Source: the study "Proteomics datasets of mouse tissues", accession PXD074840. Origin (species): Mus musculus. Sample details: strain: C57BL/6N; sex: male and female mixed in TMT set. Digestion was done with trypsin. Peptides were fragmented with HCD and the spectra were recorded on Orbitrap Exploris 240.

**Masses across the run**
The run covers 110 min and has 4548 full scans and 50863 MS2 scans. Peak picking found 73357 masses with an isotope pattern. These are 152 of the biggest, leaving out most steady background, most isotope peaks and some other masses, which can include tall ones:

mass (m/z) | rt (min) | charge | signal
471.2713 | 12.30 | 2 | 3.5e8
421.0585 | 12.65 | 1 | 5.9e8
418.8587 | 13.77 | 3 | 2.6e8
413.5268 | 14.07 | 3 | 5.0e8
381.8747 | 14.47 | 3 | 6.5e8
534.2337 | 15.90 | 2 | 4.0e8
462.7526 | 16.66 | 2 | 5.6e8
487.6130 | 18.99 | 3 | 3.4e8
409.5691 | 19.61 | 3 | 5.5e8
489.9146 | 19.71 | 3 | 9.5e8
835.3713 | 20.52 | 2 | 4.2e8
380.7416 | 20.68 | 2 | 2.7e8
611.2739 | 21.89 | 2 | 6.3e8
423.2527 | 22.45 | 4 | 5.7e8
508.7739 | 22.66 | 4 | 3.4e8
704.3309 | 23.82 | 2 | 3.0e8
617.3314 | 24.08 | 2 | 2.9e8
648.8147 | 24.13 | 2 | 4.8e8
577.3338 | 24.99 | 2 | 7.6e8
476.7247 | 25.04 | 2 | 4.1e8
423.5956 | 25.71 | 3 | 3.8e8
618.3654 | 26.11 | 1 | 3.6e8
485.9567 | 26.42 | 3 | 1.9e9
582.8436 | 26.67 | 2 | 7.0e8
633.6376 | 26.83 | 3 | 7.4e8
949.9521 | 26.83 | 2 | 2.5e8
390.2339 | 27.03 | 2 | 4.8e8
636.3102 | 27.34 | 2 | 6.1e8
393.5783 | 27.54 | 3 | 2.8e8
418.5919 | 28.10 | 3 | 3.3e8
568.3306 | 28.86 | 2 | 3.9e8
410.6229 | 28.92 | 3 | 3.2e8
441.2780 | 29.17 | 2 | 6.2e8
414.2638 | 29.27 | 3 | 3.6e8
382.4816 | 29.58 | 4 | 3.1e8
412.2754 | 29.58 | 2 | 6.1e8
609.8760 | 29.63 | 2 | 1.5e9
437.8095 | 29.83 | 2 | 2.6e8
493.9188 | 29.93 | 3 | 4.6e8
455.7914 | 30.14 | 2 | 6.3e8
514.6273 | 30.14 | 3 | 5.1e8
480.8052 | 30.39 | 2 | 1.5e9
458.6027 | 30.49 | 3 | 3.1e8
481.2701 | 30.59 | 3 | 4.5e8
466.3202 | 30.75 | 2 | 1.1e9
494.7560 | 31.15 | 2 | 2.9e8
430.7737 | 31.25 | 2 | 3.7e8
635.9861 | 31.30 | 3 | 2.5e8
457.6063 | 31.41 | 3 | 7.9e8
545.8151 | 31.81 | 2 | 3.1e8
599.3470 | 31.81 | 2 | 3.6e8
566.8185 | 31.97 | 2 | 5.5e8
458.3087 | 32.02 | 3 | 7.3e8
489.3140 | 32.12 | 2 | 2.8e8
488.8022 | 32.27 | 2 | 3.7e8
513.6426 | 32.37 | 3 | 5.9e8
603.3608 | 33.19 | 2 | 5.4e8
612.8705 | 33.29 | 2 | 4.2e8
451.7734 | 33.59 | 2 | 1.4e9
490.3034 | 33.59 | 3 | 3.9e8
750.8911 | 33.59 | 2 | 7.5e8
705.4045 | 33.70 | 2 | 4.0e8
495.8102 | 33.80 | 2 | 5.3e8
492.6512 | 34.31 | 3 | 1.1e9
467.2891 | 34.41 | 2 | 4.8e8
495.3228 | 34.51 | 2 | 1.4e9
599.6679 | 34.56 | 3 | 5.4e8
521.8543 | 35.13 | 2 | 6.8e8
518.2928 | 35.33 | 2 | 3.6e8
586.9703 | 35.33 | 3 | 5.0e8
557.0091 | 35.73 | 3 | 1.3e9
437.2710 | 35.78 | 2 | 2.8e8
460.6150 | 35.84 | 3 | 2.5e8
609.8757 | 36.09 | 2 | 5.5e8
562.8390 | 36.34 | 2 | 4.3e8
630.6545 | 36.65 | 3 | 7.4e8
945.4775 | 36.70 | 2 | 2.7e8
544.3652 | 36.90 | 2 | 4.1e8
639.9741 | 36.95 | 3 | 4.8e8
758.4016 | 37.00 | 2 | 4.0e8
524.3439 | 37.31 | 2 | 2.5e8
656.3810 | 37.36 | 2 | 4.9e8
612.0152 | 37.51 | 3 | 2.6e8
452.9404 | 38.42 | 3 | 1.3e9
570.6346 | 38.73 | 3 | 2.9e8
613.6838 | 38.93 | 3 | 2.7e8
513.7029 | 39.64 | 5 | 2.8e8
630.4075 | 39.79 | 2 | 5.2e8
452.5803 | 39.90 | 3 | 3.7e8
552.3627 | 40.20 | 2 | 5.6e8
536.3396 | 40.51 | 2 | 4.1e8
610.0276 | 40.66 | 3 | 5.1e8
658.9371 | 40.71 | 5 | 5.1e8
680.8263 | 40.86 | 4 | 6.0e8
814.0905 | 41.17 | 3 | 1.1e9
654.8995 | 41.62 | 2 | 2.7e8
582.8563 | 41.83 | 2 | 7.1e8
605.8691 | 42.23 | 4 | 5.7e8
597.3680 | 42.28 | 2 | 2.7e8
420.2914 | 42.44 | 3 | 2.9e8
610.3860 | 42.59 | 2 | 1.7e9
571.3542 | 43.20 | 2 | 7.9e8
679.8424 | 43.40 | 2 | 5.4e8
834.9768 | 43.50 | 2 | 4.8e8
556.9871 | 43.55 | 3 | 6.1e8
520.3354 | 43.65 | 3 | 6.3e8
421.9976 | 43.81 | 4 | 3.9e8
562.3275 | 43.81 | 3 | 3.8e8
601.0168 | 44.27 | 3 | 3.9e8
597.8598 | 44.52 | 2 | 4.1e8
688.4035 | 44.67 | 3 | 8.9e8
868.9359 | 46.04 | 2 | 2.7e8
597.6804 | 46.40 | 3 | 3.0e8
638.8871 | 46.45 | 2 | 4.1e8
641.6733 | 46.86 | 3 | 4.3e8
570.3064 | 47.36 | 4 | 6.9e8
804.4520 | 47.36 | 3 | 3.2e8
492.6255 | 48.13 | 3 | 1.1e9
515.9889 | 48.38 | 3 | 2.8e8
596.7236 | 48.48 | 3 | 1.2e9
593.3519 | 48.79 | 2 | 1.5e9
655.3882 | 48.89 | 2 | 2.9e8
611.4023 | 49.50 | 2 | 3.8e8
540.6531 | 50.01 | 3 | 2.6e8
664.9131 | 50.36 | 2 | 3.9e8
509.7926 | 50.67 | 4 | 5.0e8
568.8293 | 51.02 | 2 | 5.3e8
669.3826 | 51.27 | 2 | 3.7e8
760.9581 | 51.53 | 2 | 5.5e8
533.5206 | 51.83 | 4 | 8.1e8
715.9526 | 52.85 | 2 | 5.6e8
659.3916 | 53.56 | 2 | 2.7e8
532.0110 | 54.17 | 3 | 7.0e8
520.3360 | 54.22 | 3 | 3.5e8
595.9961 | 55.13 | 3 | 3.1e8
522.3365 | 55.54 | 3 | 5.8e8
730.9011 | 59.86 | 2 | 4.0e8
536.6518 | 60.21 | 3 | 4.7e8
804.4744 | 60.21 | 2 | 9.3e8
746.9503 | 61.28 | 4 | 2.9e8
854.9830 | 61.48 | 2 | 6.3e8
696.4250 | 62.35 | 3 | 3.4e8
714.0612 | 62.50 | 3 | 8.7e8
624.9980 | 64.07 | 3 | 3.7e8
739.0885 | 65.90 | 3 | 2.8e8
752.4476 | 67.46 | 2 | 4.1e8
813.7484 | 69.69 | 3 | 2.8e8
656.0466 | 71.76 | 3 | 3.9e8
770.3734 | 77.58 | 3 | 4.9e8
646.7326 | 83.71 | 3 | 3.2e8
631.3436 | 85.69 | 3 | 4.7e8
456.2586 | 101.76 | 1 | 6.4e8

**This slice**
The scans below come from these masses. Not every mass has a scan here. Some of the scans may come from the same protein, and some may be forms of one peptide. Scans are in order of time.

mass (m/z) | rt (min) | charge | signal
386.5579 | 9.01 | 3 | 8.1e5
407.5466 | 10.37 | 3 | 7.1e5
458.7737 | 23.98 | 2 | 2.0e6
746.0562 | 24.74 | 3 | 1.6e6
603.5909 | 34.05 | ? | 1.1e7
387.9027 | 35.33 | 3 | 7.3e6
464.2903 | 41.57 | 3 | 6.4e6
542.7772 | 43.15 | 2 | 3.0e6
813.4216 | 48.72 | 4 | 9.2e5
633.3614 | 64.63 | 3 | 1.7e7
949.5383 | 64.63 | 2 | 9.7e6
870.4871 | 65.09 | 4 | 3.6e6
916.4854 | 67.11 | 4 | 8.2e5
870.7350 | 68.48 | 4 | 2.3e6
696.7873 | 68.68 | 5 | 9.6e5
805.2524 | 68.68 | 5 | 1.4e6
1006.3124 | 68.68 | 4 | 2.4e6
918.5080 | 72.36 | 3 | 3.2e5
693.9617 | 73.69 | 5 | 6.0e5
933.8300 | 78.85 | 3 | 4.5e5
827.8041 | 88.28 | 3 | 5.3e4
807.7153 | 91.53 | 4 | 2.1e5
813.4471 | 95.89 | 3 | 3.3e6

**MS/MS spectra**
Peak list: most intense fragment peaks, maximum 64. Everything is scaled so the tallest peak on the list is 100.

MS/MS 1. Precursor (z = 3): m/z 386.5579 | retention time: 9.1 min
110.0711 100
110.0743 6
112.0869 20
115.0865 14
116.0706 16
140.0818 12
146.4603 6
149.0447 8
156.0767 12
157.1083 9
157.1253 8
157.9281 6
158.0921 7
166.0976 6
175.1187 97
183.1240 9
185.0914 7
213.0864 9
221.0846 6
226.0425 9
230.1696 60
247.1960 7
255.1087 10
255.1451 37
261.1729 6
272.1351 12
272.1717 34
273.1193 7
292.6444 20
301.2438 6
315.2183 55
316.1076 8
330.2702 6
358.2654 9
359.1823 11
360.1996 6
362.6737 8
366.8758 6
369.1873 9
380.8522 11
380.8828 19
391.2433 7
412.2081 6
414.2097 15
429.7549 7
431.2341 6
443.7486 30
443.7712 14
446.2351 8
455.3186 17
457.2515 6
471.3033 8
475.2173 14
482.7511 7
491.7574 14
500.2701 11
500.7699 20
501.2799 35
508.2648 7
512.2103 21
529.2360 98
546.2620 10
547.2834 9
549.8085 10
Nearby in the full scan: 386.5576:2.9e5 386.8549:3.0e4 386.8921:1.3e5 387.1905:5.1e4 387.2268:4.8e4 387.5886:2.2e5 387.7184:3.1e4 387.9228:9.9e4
Ion assignments: 175.1187: y1 +R, 272.1717: y2 +P, 315.2183: y3(2+) +K[TMT6plex], 443.7712: y6(2+) +AAD, 501.2799: y7(2+) +D, 272.1351: b2 +RD, 414.2097: b4 +AA, 529.2360: b5 +D, 443.7486: b6(2+) +K[TMT6plex], 157.1083: y1-H2O, 158.0921: y1-NH3, 255.1451: y2-NH3, 255.1087: b2-NH3, 512.2103: b5-NH3, 380.8828: prec-NH3(3+), 455.3186: internal K[TMT6plex]P, 112.0869: imm(R-NH3), 230.1696: cleaved tag
Ranked matches:
* RDAADK[TMT6plex]PR - secure
Protein: Chromobox protein homolog 3 (Cbx3, P23198)

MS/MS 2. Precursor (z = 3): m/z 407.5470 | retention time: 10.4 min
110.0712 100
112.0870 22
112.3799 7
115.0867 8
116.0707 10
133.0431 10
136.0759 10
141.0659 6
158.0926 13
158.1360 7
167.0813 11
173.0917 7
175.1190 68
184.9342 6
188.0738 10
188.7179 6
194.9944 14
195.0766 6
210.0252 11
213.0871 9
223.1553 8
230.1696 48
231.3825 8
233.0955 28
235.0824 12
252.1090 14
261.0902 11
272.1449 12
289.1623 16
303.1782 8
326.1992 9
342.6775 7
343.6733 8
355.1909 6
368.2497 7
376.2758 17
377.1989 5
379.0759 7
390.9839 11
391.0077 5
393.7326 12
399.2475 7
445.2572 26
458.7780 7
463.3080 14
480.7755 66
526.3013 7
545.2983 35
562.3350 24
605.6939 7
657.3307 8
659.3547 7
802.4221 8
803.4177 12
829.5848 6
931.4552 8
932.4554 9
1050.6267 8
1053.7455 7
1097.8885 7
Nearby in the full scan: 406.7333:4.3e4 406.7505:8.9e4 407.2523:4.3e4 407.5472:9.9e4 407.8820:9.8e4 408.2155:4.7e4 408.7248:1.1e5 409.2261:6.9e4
Ion assignments: 175.1190: y1 +R, 289.1623: y2 +N, 445.2572: y5(2+) +NK[TMT6plex]E, 480.7755: y6(2+) +A, 545.2983: y7(2+) +E, 261.0902: b2 +ME, 158.0926: y1-NH3, 233.0955: a2, 112.0870: imm(R-NH3), 230.1696: cleaved tag
Ranked matches:
* MEANK[TMT6plex]ENR - secure
Protein: Stathmin (Stmn1, P54227)

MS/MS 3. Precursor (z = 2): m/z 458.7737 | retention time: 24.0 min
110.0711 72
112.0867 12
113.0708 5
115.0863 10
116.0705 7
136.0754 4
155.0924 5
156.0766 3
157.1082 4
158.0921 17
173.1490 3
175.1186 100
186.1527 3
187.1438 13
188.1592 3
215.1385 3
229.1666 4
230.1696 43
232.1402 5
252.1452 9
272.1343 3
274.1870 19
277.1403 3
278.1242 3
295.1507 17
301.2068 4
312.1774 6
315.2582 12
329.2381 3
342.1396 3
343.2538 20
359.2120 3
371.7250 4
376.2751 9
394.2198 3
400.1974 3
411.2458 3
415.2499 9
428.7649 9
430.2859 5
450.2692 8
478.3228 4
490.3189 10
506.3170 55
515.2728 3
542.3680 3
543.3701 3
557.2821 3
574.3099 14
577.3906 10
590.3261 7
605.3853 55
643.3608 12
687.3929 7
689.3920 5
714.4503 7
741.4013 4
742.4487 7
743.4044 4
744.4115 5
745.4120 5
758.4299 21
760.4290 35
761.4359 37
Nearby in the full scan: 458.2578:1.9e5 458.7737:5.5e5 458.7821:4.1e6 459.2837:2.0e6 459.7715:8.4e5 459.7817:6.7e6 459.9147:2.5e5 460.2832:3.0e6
Ion assignments: no ion series assigned
Ranked matches: no confident match

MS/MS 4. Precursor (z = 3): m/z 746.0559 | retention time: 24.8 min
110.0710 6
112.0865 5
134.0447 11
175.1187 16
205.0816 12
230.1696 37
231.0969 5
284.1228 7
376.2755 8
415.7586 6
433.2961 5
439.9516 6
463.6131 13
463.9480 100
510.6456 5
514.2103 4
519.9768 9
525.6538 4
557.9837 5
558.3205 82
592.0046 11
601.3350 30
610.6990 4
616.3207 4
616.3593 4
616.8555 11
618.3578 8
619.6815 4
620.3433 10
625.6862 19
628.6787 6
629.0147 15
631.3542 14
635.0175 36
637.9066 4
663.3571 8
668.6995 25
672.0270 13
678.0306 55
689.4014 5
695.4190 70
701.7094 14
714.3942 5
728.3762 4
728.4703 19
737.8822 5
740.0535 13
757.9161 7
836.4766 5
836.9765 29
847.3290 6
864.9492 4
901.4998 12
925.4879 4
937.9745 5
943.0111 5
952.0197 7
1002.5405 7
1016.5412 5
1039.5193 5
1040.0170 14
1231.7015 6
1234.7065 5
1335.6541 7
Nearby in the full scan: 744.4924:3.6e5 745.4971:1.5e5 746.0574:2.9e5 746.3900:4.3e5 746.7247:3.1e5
Ion assignments: 134.0447: y1 +D, 205.0816: y2 +A, 847.3290: y8, 415.7586: b3(2+) +[TMT6plex]-NK[TMT6plex]E, 637.9066: b5(2+) +SK[TMT6plex], 695.4190: b6(2+) +D, 836.9765: b9(2+) +PAD, 901.4998: b10(2+) +E, 952.0197: b11(2+) +T, 1016.5412: b12(2+) +E, 937.9745: y13-H2O(2+), 943.0111: b11-H2O(2+), 740.0535: prec-H2O(3+), 284.1228: internal DPA, 514.2103: internal PADET, 230.1696: cleaved tag
Ranked matches:
* [TMT6plex]-NK[TMT6plex]ESK[TMT6plex]DPADETEAD - secure
Protein: Stathmin (Stmn1, P54227)

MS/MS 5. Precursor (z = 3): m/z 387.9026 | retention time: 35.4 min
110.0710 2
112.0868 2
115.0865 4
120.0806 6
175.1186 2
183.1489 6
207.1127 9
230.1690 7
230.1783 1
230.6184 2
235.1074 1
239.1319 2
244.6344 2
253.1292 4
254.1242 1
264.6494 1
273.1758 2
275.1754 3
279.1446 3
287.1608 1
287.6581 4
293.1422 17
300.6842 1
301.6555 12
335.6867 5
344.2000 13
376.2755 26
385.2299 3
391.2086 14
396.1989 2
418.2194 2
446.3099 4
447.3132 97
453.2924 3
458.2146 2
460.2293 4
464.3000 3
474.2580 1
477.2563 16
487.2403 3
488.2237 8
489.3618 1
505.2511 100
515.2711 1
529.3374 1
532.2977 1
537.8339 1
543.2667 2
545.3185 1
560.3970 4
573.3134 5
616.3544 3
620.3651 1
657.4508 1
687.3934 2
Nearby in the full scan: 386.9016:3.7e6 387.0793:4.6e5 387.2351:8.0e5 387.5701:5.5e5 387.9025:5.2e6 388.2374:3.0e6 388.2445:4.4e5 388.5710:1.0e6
Ion assignments: 376.2755: y1 +K[TMT6plex], 447.3132: y2 +A, 560.3970: y3 +L, 657.4508: y4 +P, 464.3000: y6(2+) +RN, 537.8339: y7(2+) +F, 235.1074: b2 +SF, 391.2086: b3 +R, 505.2511: b4 +N, 253.1292: b4(2+), 301.6555: b5(2+) +P, 487.2403: b4-H2O, 488.2237: b4-NH3, 293.1422: b5-NH3(2+), 207.1127: a2, 477.2563: a4, 418.2194: internal FRN, 515.2711: internal FRNP, 112.0868: imm(R-NH3), 120.0806: imm(F), 230.1690: cleaved tag
Ranked matches:
* SFRNPLAK[TMT6plex] - secure
Protein: Alpha-enolase (Eno1, P17182)

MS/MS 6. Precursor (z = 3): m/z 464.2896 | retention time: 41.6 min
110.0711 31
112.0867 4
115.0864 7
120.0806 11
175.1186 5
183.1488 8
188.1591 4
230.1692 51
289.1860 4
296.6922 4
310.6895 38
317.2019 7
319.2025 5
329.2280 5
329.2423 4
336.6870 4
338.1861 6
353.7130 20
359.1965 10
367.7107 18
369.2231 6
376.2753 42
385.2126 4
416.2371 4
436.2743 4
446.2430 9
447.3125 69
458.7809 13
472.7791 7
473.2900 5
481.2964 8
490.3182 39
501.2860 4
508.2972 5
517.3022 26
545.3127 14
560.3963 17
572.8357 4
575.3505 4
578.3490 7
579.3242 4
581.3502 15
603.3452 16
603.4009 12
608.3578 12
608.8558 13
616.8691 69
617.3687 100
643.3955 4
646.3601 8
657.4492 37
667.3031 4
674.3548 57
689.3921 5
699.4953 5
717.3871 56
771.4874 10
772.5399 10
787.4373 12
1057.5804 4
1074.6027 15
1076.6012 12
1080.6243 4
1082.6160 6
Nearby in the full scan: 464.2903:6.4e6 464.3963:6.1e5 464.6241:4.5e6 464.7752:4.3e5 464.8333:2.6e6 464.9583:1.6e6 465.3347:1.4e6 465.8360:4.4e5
Relative to scan 5, this peptide measures about 229.16 Da heavier. Recurring here: that scan's y1, y2, y3 and y4. Moved by the same mass, divided by the ion's charge: scan 5's b4(2+) to 367.7107, b5(2+) to 416.2371.
Ion assignments: 376.2753: y1 +K[TMT6plex], 447.3125: y2 +A, 560.3963: y3 +L, 657.4492: y4 +P, 329.2280: y4(2+), 771.4874: y5 +N, 317.2019: b1 +[TMT6plex]-S, 310.6895: b3(2+) +FR, 367.7107: b4(2+) +N, 416.2371: b5(2+) +P, 472.7791: b6(2+) +L, 508.2972: b7(2+) +A, 603.3452: b3-NH3, 717.3871: b4-NH3, 359.1965: b4-NH3(2+), 436.2743: a2, 112.0867: imm(R-NH3), 120.0806: imm(F), 230.1692: cleaved tag
Ranked matches:
* [TMT6plex]-SFRNPLAK[TMT6plex] - secure
Protein: Alpha-enolase (Eno1, P17182)

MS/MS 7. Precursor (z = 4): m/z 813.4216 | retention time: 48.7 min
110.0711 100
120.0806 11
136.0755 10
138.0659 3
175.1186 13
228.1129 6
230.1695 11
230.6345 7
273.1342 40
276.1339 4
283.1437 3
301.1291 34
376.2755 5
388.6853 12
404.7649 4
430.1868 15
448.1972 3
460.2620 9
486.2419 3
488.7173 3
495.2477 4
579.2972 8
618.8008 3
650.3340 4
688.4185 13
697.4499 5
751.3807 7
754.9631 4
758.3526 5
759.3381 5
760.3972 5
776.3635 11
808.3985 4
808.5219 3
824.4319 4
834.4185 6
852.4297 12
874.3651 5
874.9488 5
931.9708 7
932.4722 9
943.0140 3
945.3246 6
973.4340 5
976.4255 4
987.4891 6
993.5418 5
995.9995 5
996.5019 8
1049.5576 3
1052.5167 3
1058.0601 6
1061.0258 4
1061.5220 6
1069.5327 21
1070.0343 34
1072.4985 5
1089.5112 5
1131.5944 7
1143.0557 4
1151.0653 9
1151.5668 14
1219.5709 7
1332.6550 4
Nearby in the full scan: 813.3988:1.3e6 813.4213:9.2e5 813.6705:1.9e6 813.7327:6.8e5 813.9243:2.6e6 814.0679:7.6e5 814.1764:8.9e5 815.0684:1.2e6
Ion assignments: 175.1186: y1 +R, 808.5219: y4 +IYK[TMT6plex], 404.7649: y4(2+), 697.4499: y7(2+) +IK[TMT6plex]D, 754.9631: y8(2+) +D, 943.0140: y11(2+) +TC[Carbamidomethyl]D, 993.5418: y12(2+) +T, 1058.0601: y13(2+) +E, 1131.5944: y14(2+) +F, 579.2972: b3 +[TMT6plex]-AYD, 650.3340: b4 +A, 751.3807: b5 +T, 852.4297: b6 +T, 495.2477: b7(2+) +H, 834.4185: b6-H2O, 486.2419: b7-H2O(2+), 824.4319: a6, 110.0711: imm(H), 120.0806: imm(F), 136.0755: imm(Y), 230.1695: cleaved tag
Ranked matches:
* [TMT6plex]-AYDATTHFETTC[Carbamidomethyl]DDIK[TMT6plex]DIYK[TMT6plex]R - secure
Protein: Rab GDP dissociation inhibitor beta (Gdi2, Q61598)

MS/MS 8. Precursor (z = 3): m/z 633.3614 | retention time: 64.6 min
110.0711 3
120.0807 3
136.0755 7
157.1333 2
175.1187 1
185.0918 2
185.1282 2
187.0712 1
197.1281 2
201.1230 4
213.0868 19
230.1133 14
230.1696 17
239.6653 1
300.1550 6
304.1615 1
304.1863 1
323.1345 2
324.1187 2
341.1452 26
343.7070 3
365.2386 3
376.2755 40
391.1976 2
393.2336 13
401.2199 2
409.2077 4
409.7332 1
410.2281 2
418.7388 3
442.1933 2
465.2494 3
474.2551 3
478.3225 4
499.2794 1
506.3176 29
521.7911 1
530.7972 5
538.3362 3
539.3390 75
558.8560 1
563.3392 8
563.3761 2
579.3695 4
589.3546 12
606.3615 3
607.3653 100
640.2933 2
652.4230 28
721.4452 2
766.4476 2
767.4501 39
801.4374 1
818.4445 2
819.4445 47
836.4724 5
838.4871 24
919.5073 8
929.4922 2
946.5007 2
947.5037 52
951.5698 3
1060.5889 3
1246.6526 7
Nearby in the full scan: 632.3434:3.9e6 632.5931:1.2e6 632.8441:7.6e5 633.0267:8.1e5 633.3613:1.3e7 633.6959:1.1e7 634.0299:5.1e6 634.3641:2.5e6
Ion assignments: 376.2755: y1 +K[TMT6plex], 539.3390: y2 +Y, 652.4230: y3 +L, 767.4501: y4 +D, 838.4871: y5 +A, 951.5698: y6 +L, 393.2336: b1 +[TMT6plex]-Y, 506.3176: b2 +I, 607.3653: b3 +T, 819.4445: b5 +PD, 947.5037: b6 +Q, 1060.5889: b7 +L, 1246.6526: b9 +AD, 589.3546: b3-H2O, 801.4374: b5-H2O, 929.4922: b6-H2O, 365.2386: a1, 478.3225: a2, 579.3695: a3, 919.5073: a6, 157.1333: internal LA-CO, 185.0918: internal PD-CO, 185.1282: internal LA, 187.0712: internal AD, 213.0868: internal PD, 300.1550: internal LAD, 341.1452: internal PDQ, 442.1933: internal TPDQ, 640.2933: internal PDQLAD, 136.0755: imm(Y), 230.1696: cleaved tag
Ranked matches:
* [TMT6plex]-YITPDQLADLYK[TMT6plex] - secure
Protein: Alpha-enolase (Eno1, P17182)

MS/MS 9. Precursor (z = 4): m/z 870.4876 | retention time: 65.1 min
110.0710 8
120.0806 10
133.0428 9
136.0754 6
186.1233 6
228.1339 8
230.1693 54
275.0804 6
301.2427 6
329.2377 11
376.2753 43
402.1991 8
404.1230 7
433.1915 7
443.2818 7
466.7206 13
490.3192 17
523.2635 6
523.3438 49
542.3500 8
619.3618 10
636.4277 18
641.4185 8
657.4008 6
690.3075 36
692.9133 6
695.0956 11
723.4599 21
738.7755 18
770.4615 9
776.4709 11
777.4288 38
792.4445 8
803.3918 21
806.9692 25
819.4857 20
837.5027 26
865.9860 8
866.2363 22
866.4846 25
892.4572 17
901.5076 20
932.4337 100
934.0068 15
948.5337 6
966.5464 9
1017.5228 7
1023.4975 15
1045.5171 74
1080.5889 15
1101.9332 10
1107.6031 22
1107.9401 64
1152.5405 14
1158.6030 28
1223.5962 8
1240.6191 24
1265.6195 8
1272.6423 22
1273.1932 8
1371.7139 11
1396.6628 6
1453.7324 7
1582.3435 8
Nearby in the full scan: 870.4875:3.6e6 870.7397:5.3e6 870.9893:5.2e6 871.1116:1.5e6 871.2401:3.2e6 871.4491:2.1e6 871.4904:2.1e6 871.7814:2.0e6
Ion assignments: 376.2753: y1 +K[TMT6plex], 490.3192: y2 +N, 619.3618: y3 +E, 777.4288: y5 +GT, 892.4572: y6 +D, 1023.4975: y7 +M, 1152.5405: y8 +E, 1265.6195: y9 +I, 1396.6628: y10 +M, 934.0068: y12(2+) +K[TMT6plex]L, 329.2377: b1 +[TMT6plex]-V, 443.2818: b2 +N, 542.3500: b3 +V, 641.4185: b4 +V, 770.4615: b5 +E, 692.9133: b8(2+) +QEK[TMT6plex], 806.9692: b10(2+) +ID, 657.4008: b11(3+) +K[TMT6plex], 695.0956: b12(3+) +L, 738.7755: b13(3+) +M, 776.4709: b14(3+) +I, 819.4857: b15(3+) +E, 901.5076: b17(3+) +MD, 301.2427: a1, 865.9860: prec-H2O(4+), 866.2363: prec-NH3(4+), 230.1693: cleaved tag, 866.4846: prec-NH3(4+) iso1
Ranked matches:
* [TMT6plex]-VNVVEQEK[TMT6plex]IDK[TMT6plex]LMIEMDGTENK[TMT6plex] - secure
Protein: Alpha-enolase (Eno1, P17182)
Probable second peptide in the scan: [TMT6plex]-GQC[Carbamidomethyl]DLELINVC[Carbamidomethyl]NENSLFK[TMT6plex] (3+, m/z 871.11): 523.3438: y2, 636.4277: y3, 690.3075: b4, 723.4599: y4, 803.3918: b5, 837.5027: y5, 932.4337: b6, 966.5464: y6, 1045.5171: b7, 1080.5889: y7, 1158.6030: b8, 1240.6191: y8, 1272.6423: b9, 1371.7139: b10, 1453.7324: y10

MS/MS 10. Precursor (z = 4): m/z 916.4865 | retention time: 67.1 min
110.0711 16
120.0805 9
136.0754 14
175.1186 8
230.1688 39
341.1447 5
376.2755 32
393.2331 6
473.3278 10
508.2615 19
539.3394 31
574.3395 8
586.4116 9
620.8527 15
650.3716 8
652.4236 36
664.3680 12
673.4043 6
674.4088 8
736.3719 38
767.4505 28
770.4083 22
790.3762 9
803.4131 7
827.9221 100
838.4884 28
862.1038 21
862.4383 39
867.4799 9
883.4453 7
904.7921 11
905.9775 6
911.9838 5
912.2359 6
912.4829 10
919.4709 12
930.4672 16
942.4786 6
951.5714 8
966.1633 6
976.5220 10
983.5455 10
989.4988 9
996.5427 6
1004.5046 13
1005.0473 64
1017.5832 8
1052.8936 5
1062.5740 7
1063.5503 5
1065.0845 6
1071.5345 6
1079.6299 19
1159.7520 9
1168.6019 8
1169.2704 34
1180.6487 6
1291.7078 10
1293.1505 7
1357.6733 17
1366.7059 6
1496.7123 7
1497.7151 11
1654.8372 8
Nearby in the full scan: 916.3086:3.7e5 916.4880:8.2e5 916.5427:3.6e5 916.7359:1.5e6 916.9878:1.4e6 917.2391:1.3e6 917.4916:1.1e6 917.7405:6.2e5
Against scan 8, this peptide measures about 1764.85 Da heavier. Shared peaks include scan 8's b1, y1, y2, y3, y4, y5 and y6.
Ion assignments: 376.2755: y1 +K[TMT6plex], 539.3394: y2 +Y, 652.4236: y3 +L, 767.4505: y4 +D, 838.4884: y5 +A, 951.5714: y6 +L, 1079.6299: y7 +Q, 1291.7078: y9 +PD, 1005.0473: y15(2+), 1168.6019: y18(2+) +PDD, 976.5220: y21(3+) +FK[TMT6plex]S, 393.2331: b1 +[TMT6plex]-Y, 508.2615: b2 +D, 736.3719: b4 +LD, 883.4453: b5 +F, 620.8527: b6(2+) +K[TMT6plex], 664.3680: b7(2+) +S, 770.4083: b9(2+) +PD, 1654.8372: b10 +D, 827.9221: b10(2+), 862.1038: b18(3+), 904.7921: b19(3+) +Q, 942.4786: b20(3+) +L, 966.1633: b21(3+) +A, 1004.5046: b22(3+) +D, 996.5427: y15-NH3(2+), 989.4988: b13-NH3(2+), 911.9838: prec-H2O(4+), 912.2359: prec-NH3(4+), 341.1447: internal PDQ, 120.0805: imm(F), 136.0754: imm(Y), 230.1688: cleaved tag, 862.4383: b18(3+) iso1, 912.4829: prec-NH3(4+) iso1
Ranked matches:
* [TMT6plex]-YDLDFK[TMT6plex]SPDDPSRYITPDQLADLYK[TMT6plex] - secure
Protein: Alpha-enolase (Eno1, P17182)

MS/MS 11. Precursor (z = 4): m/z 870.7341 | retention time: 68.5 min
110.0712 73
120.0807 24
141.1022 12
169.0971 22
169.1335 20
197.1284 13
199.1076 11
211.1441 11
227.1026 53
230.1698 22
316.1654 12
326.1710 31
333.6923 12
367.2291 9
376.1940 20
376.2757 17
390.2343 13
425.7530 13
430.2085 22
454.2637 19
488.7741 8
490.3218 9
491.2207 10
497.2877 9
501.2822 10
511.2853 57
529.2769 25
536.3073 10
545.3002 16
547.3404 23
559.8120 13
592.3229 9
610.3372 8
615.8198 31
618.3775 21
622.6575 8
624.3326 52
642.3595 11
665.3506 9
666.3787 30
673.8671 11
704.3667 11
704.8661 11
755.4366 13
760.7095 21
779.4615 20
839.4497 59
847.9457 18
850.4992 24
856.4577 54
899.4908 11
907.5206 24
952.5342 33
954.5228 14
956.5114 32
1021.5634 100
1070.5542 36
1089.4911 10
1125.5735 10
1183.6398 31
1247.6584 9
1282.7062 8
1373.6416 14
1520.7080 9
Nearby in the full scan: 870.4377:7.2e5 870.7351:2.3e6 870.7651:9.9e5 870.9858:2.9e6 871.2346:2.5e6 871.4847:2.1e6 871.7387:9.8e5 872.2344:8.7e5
Ion assignments: 376.2757: y1 +K[TMT6plex], 490.3218: y2 +N, 547.3404: y3 +G, 618.3775: y4 +A, 755.4366: y5 +H, 899.4908: y7 +GS, 956.5114: y8 +G, 1070.5542: y9 +N, 1183.6398: y10 +I, 592.3229: y10(2+), 1282.7062: y11 +V, 856.4577: y15(2+), 954.5228: y17(2+) +PV, 367.2291: b1 +[TMT6plex]-H, 666.3787: b4 +IAD, 333.6923: b4(2+), 779.4615: b5 +L, 390.2343: b5(2+), 850.4992: b6 +A, 425.7530: b6(2+), 907.5206: b7 +G, 454.2637: b7(2+), 1021.5634: b8 +N, 511.2853: b8(2+), 559.8120: b9(2+) +P, 1247.6584: b10 +E, 624.3326: b10(2+), 673.8671: b11(2+) +V, 847.9457: y15-NH3(2+), 615.8198: b10-NH3(2+), 665.3506: b11-NH3(2+), 141.1022: internal PA-CO, 169.0971: internal PA, 169.1335: internal PV-CO, 197.1284: internal PV, 199.1076: internal PE-CO, 211.1441: internal LP, 227.1026: internal PE, 316.1654: internal PAF, 326.1710: internal PEV, 430.2085: internal PAFN, 529.2769: internal PAFNV, 642.3595: internal PAFNVI, 110.0712: imm(H), 120.0807: imm(F), 230.1698: cleaved tag
Ranked matches:
* [TMT6plex]-HIADLAGNPEVILPVPAFNVINGGSHAGNK[TMT6plex] - secure
Protein: Alpha-enolase (Eno1, P17182)

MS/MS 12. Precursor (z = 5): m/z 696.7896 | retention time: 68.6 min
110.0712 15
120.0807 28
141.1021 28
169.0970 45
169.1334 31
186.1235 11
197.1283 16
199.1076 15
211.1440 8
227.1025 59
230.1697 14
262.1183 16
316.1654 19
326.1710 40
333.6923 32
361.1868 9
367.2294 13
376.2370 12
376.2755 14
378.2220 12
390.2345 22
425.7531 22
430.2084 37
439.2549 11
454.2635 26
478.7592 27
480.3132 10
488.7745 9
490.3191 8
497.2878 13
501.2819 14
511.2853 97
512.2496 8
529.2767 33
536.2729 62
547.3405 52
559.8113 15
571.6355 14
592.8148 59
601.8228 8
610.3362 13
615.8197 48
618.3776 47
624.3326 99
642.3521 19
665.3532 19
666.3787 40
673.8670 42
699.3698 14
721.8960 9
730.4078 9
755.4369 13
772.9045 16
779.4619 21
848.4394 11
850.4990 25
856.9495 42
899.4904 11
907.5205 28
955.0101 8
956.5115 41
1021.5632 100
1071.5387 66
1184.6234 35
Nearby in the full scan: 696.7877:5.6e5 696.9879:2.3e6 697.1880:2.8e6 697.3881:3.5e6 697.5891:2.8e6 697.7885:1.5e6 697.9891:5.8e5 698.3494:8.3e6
Same neutral mass as scan 11, in a different charge state and at about the same time. The peaks in common include scan 11's b11(2+), y1, y2, y3, y4, y5, y7 and y8.
Ion assignments: 376.2755: y1 +K[TMT6plex], 490.3191: y2 +N, 547.3405: y3 +G, 618.3776: y4 +A, 755.4369: y5 +H, 378.2220: y5(2+), 899.4904: y7 +GS, 956.5115: y8 +G, 478.7592: y8(2+), 367.2294: b1 +[TMT6plex]-H, 480.3132: b2 +I, 666.3787: b4 +AD, 333.6923: b4(2+), 779.4619: b5 +L, 390.2345: b5(2+), 850.4990: b6 +A, 425.7531: b6(2+), 907.5205: b7 +G, 454.2635: b7(2+), 1021.5632: b8 +N, 511.2853: b8(2+), 559.8113: b9(2+) +P, 624.3326: b10(2+) +E, 673.8670: b11(2+) +V, 730.4078: b12(2+) +I, 615.8197: b10-NH3(2+), 665.3532: b11-NH3(2+), 721.8960: b12-NH3(2+), 141.1021: internal PA-CO, 169.0970: internal PA, 169.1334: internal PV-CO, 197.1283: internal PV, 199.1076: internal PE-CO, 211.1440: internal LP, 227.1025: internal PE, 262.1183: internal FN, 316.1654: internal PAF, 326.1710: internal PEV, 361.1868: internal FNV, 430.2084: internal PAFN, 439.2549: internal PEVI, 529.2767: internal PAFNV, 110.0712: imm(H), 120.0807: imm(F), 230.1697: cleaved tag
Ranked matches:
* [TMT6plex]-HIADLAGNPEVILPVPAFNVINGGSHAGNK[TMT6plex] - secure
Protein: Alpha-enolase (Eno1, P17182)

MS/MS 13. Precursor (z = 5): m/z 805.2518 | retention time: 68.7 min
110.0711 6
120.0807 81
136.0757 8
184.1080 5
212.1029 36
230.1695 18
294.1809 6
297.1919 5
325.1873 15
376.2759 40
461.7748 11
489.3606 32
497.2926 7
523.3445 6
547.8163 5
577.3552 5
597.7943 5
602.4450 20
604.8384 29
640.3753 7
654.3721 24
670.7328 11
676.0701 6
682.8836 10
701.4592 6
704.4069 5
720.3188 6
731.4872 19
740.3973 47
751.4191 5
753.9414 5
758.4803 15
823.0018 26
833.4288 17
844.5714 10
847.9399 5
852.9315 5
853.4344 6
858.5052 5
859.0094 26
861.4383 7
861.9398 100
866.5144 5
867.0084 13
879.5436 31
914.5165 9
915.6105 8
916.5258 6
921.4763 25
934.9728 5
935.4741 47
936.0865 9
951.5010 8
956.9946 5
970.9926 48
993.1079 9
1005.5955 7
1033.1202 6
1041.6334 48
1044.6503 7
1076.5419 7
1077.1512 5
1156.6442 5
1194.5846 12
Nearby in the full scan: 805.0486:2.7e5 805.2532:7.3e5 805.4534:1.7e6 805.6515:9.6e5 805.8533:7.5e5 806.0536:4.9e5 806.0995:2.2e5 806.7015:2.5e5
Ion assignments: 376.2759: y1 +K[TMT6plex], 489.3606: y2 +L, 602.4450: y3 +L, 731.4872: y4 +E, 844.5714: y5 +L, 915.6105: y6 +A, 1044.6503: y7 +E, 701.4592: y8(2+) +K[TMT6plex], 758.4803: y9(2+) +N, 823.0018: y10(2+) +E, 879.5436: y11(2+) +L, 936.0865: y12(2+) +I, 993.1079: y13(2+) +N, 1041.6334: y14(2+) +P, 1077.1512: y15(2+) +A, 461.7748: b4(2+), 497.2926: b5(2+) +A, 547.8163: b6(2+) +T, 604.8384: b7(2+) +N, 654.3721: b8(2+) +V, 682.8836: b9(2+) +G, 740.3973: b10(2+) +D, 833.4288: b12(2+) +EG, 861.9398: b13(2+) +G, 935.4741: b14(2+) +F, 970.9926: b15(2+) +A, 1076.5419: b17(2+) +PN, 1033.1202: y14-NH3(2+), 852.9315: b13-H2O(2+), 853.4344: b13-NH3(2+), 184.1080: internal PN-CO, 212.1029: internal PN, 325.1873: internal PNI, 120.0807: imm(F), 136.0757: imm(Y), 230.1695: cleaved tag
Ranked matches:
* [TMT6plex]-YGK[TMT6plex]DATNVGDEGGFAPNILENK[TMT6plex]EALELLK[TMT6plex] - secure
Protein: Alpha-enolase (Eno1, P17182)

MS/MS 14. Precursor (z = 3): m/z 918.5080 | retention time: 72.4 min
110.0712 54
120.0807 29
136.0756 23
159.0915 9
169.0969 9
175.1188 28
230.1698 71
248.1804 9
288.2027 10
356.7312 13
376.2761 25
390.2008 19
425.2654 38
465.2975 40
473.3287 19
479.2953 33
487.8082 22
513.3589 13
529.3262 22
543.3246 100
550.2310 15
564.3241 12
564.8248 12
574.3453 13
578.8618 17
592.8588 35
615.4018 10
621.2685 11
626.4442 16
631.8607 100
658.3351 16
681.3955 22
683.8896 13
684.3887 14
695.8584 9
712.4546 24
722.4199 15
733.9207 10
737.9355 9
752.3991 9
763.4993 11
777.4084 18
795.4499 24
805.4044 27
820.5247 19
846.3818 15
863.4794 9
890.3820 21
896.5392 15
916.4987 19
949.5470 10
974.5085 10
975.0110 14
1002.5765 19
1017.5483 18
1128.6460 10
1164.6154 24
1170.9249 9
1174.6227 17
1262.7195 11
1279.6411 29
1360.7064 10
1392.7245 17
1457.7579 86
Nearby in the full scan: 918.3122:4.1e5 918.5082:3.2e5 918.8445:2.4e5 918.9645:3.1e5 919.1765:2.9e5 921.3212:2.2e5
Ion assignments: 175.1188: y1 +R, 722.4199: y6, 916.4987: y8 +GH, 1017.5483: y9 +T, 1164.6154: y10 +F, 1279.6411: y11 +D, 1392.7245: y12 +I, 425.2654: b3(2+) +[TMT6plex]-K[TMT6plex]FD, 574.3453: b6(2+) +LGQ, 1262.7195: b7 +D, 631.8607: b7(2+), 681.3955: b8(2+) +V, 737.9355: b9(2+) +I, 795.4499: b10(2+) +D, 110.0712: imm(H), 120.0807: imm(F), 136.0756: imm(Y), 230.1698: cleaved tag
Ranked matches:
* [TMT6plex]-K[TMT6plex]FDLGQDVIDFTGHSLALYR - secure
Protein: Rab GDP dissociation inhibitor beta (Gdi2, Q61598)

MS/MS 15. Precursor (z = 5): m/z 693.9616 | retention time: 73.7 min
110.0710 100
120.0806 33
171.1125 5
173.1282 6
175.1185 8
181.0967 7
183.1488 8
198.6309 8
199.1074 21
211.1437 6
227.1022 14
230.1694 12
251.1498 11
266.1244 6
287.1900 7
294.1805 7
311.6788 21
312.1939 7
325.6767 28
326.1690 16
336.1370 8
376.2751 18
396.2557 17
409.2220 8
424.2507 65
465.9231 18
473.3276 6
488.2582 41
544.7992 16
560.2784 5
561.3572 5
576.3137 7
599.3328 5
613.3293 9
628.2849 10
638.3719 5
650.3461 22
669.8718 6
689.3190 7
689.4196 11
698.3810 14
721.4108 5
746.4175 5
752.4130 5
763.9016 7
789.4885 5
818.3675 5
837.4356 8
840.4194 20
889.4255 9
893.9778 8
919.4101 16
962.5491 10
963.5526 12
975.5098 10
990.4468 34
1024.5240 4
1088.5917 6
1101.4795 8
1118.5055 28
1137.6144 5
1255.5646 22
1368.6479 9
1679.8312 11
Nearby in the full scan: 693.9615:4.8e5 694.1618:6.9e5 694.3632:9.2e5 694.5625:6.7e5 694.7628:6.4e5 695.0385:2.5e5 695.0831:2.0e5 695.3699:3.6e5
Ion assignments: 175.1185: y1 +R, 560.2784: y4 +QQE, 689.3190: y5 +E, 818.3675: y6 +E, 919.4101: y7 +T, 990.4468: y8 +A, 1118.5055: y9 +Q, 1255.5646: y10 +H, 628.2849: y10(2+), 1368.6479: y11 +L, 1679.8312: y14 +PTL, 840.4194: y14(2+), 287.1900: b1 +[TMT6plex]-G, 424.2507: b2 +H, 650.3461: b4 +PE, 325.6767: b4(2+), 975.5098: b7 +PLD, 488.2582: b7(2+), 1088.5917: b8 +L, 544.7992: b8(2+), 613.3293: b9(2+) +H, 409.2220: b9(3+), 669.8718: b10(2+) +L, 698.3810: b11(2+) +G, 465.9231: b11(3+), 763.9016: b12(2+) +M, 837.4356: b13(2+) +F, 893.9778: b14(2+) +L, 1101.4795: y9-NH3, 396.2557: a2, 171.1125: internal LG, 181.0967: internal PT-H2O, 183.1488: internal PL-CO, 199.1074: internal PT, 211.1437: internal PL, 227.1022: internal PE, 251.1498: internal LH, 266.1244: internal HQ, 294.1805: internal LPT-H2O, 312.1939: internal LPT, 326.1690: internal PLD, 336.1370: internal GMF, 576.3137: internal PLDLH, 110.0710: imm(H), 120.0806: imm(F), 230.1694: cleaved tag
Ranked matches:
* [TMT6plex]-GHPEPLDLHLGMFLPTLLHQATEEQQER - secure
Protein: Acyl-coenzyme A oxidase (Q8BW35)

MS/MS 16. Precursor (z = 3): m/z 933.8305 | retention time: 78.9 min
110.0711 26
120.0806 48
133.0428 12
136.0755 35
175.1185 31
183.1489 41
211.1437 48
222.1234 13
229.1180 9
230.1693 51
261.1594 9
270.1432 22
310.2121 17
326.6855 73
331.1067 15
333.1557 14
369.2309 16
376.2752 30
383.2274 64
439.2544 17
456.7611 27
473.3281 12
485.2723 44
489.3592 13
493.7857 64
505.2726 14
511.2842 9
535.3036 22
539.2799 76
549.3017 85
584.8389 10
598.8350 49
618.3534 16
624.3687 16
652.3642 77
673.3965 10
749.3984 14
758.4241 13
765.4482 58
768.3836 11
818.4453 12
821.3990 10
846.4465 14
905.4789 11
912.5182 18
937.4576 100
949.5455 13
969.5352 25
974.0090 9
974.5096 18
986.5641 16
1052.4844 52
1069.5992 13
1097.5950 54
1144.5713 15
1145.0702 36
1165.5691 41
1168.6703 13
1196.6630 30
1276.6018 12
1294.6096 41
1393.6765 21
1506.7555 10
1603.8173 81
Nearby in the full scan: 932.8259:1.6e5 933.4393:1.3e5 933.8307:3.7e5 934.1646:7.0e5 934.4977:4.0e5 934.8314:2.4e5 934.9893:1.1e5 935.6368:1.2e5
Ion assignments: 175.1185: y1 +R, 505.2726: y4 +TQT, 618.3534: y5 +L, 749.3984: y6 +M, 937.4576: y8 +GM, 1052.4844: y9 +D, 1165.5691: y10 +I, 1294.6096: y11 +E, 1393.6765: y12 +V, 1506.7555: y13 +L, 1603.8173: y14 +P, 539.2799: b3 +[TMT6plex]-DGH, 270.1432: b3(2+), 652.3642: b4 +L, 326.6855: b4(2+), 765.4482: b5 +L, 383.2274: b5(2+), 912.5182: b6 +F, 456.7611: b6(2+), 969.5352: b7 +G, 485.2723: b7(2+), 1097.5950: b8 +Q, 549.3017: b8(2+), 1196.6630: b9 +V, 598.8350: b9(2+), 1276.6018: y11-H2O, 511.2842: a3, 624.3687: a4, 1069.5992: a8, 1168.6703: a9, 183.1489: internal PL-CO, 211.1437: internal PL, 229.1180: internal VE, 261.1594: internal LF, 310.2121: internal VPL, 333.1557: internal FGQ, 439.2544: internal PLVE, 110.0711: imm(H), 120.0806: imm(F), 230.1693: cleaved tag
Ranked matches:
* [TMT6plex]-DGHLLFGQVPLVEIDGMMLTQTR - secure
Protein: Glutathione S-transferase A4 (Gsta4, P24472)

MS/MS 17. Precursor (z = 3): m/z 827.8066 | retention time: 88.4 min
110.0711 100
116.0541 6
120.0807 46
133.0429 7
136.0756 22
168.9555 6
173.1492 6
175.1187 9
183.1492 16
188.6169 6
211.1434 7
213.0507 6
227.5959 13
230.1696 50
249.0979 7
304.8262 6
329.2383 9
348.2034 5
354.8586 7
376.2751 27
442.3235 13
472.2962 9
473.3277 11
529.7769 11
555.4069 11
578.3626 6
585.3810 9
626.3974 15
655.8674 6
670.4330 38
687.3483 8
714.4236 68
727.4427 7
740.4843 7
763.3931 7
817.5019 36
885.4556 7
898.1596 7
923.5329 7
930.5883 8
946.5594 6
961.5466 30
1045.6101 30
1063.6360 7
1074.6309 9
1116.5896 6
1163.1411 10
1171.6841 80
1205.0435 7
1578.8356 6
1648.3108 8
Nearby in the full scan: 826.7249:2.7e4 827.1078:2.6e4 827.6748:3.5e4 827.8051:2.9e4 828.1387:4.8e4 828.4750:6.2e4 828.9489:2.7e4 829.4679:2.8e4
Ion assignments: 175.1187: y1 +R, 626.3974: y5, 727.4427: y6 +T, 961.5466: y8 +SF, 1074.6309: y9 +I, 1171.6841: y10 +P, 329.2383: b1 +[TMT6plex]-V, 442.3235: b2 +L, 555.4069: b3 +L, 670.4330: b4 +D, 817.5019: b5 +F, 930.5883: b6 +L, 1045.6101: b7 +D, 655.8674: b9(2+) +QH, 183.1492: internal PI-CO, 211.1434: internal PI, 348.2034: internal HPI, 110.0711: imm(H), 120.0807: imm(F), 230.1696: cleaved tag
Ranked matches:
* [TMT6plex]-VLLDFLDQHPISFTPLIQR - secure
Protein: Importin-11 (Ipo11, Q8K2V6)

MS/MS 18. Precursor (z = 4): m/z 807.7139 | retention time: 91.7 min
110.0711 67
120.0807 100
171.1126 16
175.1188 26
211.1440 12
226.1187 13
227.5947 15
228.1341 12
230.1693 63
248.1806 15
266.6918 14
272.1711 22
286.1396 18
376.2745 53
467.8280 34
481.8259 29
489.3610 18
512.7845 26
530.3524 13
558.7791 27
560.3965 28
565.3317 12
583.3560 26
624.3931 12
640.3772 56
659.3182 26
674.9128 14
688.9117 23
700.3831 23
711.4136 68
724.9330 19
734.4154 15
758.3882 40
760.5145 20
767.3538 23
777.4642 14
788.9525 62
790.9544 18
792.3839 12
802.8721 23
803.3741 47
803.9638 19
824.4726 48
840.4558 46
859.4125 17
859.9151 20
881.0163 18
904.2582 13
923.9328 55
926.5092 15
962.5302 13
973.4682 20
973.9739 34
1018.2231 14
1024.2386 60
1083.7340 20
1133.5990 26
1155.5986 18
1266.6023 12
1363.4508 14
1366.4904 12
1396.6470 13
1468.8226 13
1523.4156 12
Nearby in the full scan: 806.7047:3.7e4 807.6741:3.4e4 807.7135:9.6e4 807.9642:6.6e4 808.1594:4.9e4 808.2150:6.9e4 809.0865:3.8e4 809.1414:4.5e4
Ion assignments: 175.1188: y1 +R, 266.6918: y2(2+) +K[TMT6plex], 734.4154: y11(2+), 790.9544: y12(2+) +L, 926.5092: y15(2+) +AEA, 1133.5990: y19(2+), 962.5302: y22(3+) +YK[TMT6plex]V, 481.8259: b4(2+), 530.3524: b5(2+) +P, 624.3931: b7(2+) +ST, 688.9117: b8(2+) +E, 788.9525: b10(2+) +AE, 824.4726: b11(2+) +A, 881.0163: b12(2+) +L, 286.1396: internal PST, 120.0807: imm(F), 230.1693: cleaved tag
Ranked matches:
* [TMT6plex]-IYK[TMT6plex]VPSTEAEALASSLMGLFEK[TMT6plex]R - probable
Protein: Rab GDP dissociation inhibitor beta (Gdi2, Q61598)
Probable second peptide in the scan: [TMT6plex]-INQDPQVMLAPLISIALK[TMT6plex] (3+, m/z 808.15): 376.2745: y1, 489.3610: y2, 560.3965: y3, 700.3831: b4, 760.5145: y5, 1083.7340: y8, 1155.5986: b8

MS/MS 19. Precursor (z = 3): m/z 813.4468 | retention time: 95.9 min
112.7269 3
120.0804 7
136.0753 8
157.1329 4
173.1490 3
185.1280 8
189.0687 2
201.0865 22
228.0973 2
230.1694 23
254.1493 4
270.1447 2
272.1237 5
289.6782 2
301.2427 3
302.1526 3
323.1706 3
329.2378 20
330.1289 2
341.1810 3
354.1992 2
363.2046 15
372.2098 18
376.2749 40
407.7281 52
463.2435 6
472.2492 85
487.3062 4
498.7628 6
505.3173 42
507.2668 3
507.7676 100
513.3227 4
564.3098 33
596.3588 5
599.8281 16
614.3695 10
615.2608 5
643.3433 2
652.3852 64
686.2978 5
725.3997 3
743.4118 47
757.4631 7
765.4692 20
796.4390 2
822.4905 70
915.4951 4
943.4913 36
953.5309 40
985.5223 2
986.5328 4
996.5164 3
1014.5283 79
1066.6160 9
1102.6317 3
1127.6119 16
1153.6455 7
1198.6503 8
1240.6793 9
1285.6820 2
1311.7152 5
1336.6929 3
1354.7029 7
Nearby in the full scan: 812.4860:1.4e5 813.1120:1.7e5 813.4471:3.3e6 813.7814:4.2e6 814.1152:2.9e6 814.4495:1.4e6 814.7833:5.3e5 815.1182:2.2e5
Ion assignments: 376.2749: y1 +K[TMT6plex], 505.3173: y2 +E, 652.3852: y3 +F, 765.4692: y4 +L, 822.4905: y5 +G, 953.5309: y6 +M, 1066.6160: y7 +L, 1153.6455: y8 +S, 1240.6793: y9 +S, 1311.7152: y10 +A, 329.2378: b1 +[TMT6plex]-V, 513.3227: b3 +PS, 614.3695: b4 +T, 743.4118: b5 +E, 943.4913: b7 +AE, 1014.5283: b8 +A, 1127.6119: b9 +L, 1198.6503: b10 +A, 1285.6820: b11 +S, 487.3062: y2-H2O, 596.3588: b4-H2O, 725.3997: b5-H2O, 796.4390: b6-H2O, 996.5164: b8-H2O, 1354.7029: b12-H2O, 301.2427: a1, 915.4951: a7, 986.5328: a8, 157.1329: internal AL-CO, 185.1280: internal AL, 189.0687: internal MG, 201.0865: internal EA, 272.1237: internal AEA, 302.1526: internal LMG, 330.1289: internal EAE, 615.2608: internal PSTEAE, 120.0804: imm(F), 230.1694: cleaved tag
Ranked matches:
* [TMT6plex]-VPSTEAEALASSLMGLFEK[TMT6plex] - secure
Protein: Rab GDP dissociation inhibitor beta (Gdi2, Q61598)

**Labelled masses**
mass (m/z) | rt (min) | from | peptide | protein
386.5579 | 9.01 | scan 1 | RDAADK[TMT6plex]PR | Cbx3
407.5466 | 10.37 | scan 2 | MEANK[TMT6plex]ENR | Stmn1
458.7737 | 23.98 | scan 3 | unassigned | -
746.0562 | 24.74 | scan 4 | [TMT6plex]-NK[TMT6plex]ESK[TMT6plex]DPADETEAD | Stmn1
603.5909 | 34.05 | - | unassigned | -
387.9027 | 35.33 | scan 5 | SFRNPLAK[TMT6plex] | Eno1
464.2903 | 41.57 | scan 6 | [TMT6plex]-SFRNPLAK[TMT6plex] | Eno1
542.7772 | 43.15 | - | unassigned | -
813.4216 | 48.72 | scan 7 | [TMT6plex]-AYDATTHFETTC[Carbamidomethyl]DDIK[TMT6plex]DIYK[TMT6plex]R | Gdi2
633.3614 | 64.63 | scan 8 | [TMT6plex]-YITPDQLADLYK[TMT6plex] | Eno1
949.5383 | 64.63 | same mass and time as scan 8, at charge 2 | [TMT6plex]-YITPDQLADLYK[TMT6plex] | Eno1
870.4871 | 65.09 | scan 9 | [TMT6plex]-VNVVEQEK[TMT6plex]IDK[TMT6plex]LMIEMDGTENK[TMT6plex] | Eno1
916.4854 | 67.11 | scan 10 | [TMT6plex]-YDLDFK[TMT6plex]SPDDPSRYITPDQLADLYK[TMT6plex] | Eno1
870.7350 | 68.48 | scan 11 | [TMT6plex]-HIADLAGNPEVILPVPAFNVINGGSHAGNK[TMT6plex] | Eno1
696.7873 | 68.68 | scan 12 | [TMT6plex]-HIADLAGNPEVILPVPAFNVINGGSHAGNK[TMT6plex] | Eno1
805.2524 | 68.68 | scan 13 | [TMT6plex]-YGK[TMT6plex]DATNVGDEGGFAPNILENK[TMT6plex]EALELLK[TMT6plex] | Eno1
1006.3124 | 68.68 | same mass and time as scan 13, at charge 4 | [TMT6plex]-YGK[TMT6plex]DATNVGDEGGFAPNILENK[TMT6plex]EALELLK[TMT6plex] | Eno1
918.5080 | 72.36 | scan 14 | [TMT6plex]-K[TMT6plex]FDLGQDVIDFTGHSLALYR | Gdi2
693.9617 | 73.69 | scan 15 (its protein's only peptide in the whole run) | [TMT6plex]-GHPEPLDLHLGMFLPTLLHQATEEQQER | Acyl-coenzyme A oxidase (Q8BW35) (rests on one peptide)
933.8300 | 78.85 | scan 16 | [TMT6plex]-DGHLLFGQVPLVEIDGMMLTQTR | Gsta4
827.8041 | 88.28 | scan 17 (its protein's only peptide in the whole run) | [TMT6plex]-VLLDFLDQHPISFTPLIQR | Ipo11 (rests on one peptide)
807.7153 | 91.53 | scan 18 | [TMT6plex]-IYK[TMT6plex]VPSTEAEALASSLMGLFEK[TMT6plex]R | Gdi2
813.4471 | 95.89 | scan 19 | [TMT6plex]-VPSTEAEALASSLMGLFEK[TMT6plex] | Gdi2

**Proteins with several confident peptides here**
- Scans 2 and 4: 2 peptides of Stathmin (Stmn1, P54227). These scans cover residues 105-112 and 136-149 of its 149 residues.
- Scans 5, 6, 8, 9, 10, 11, 12 and 13: 6 peptides of Alpha-enolase (Eno1, P17182). These scans cover residues 82-103, 133-162, 200-228, 257-281 and 427-434 of its 434 residues.
- Scans 7, 14, 18 and 19: 4 peptides of Rab GDP dissociation inhibitor beta (Gdi2, Q61598). These scans cover residues 116-138, 174-193 and 403-423 of its 445 residues.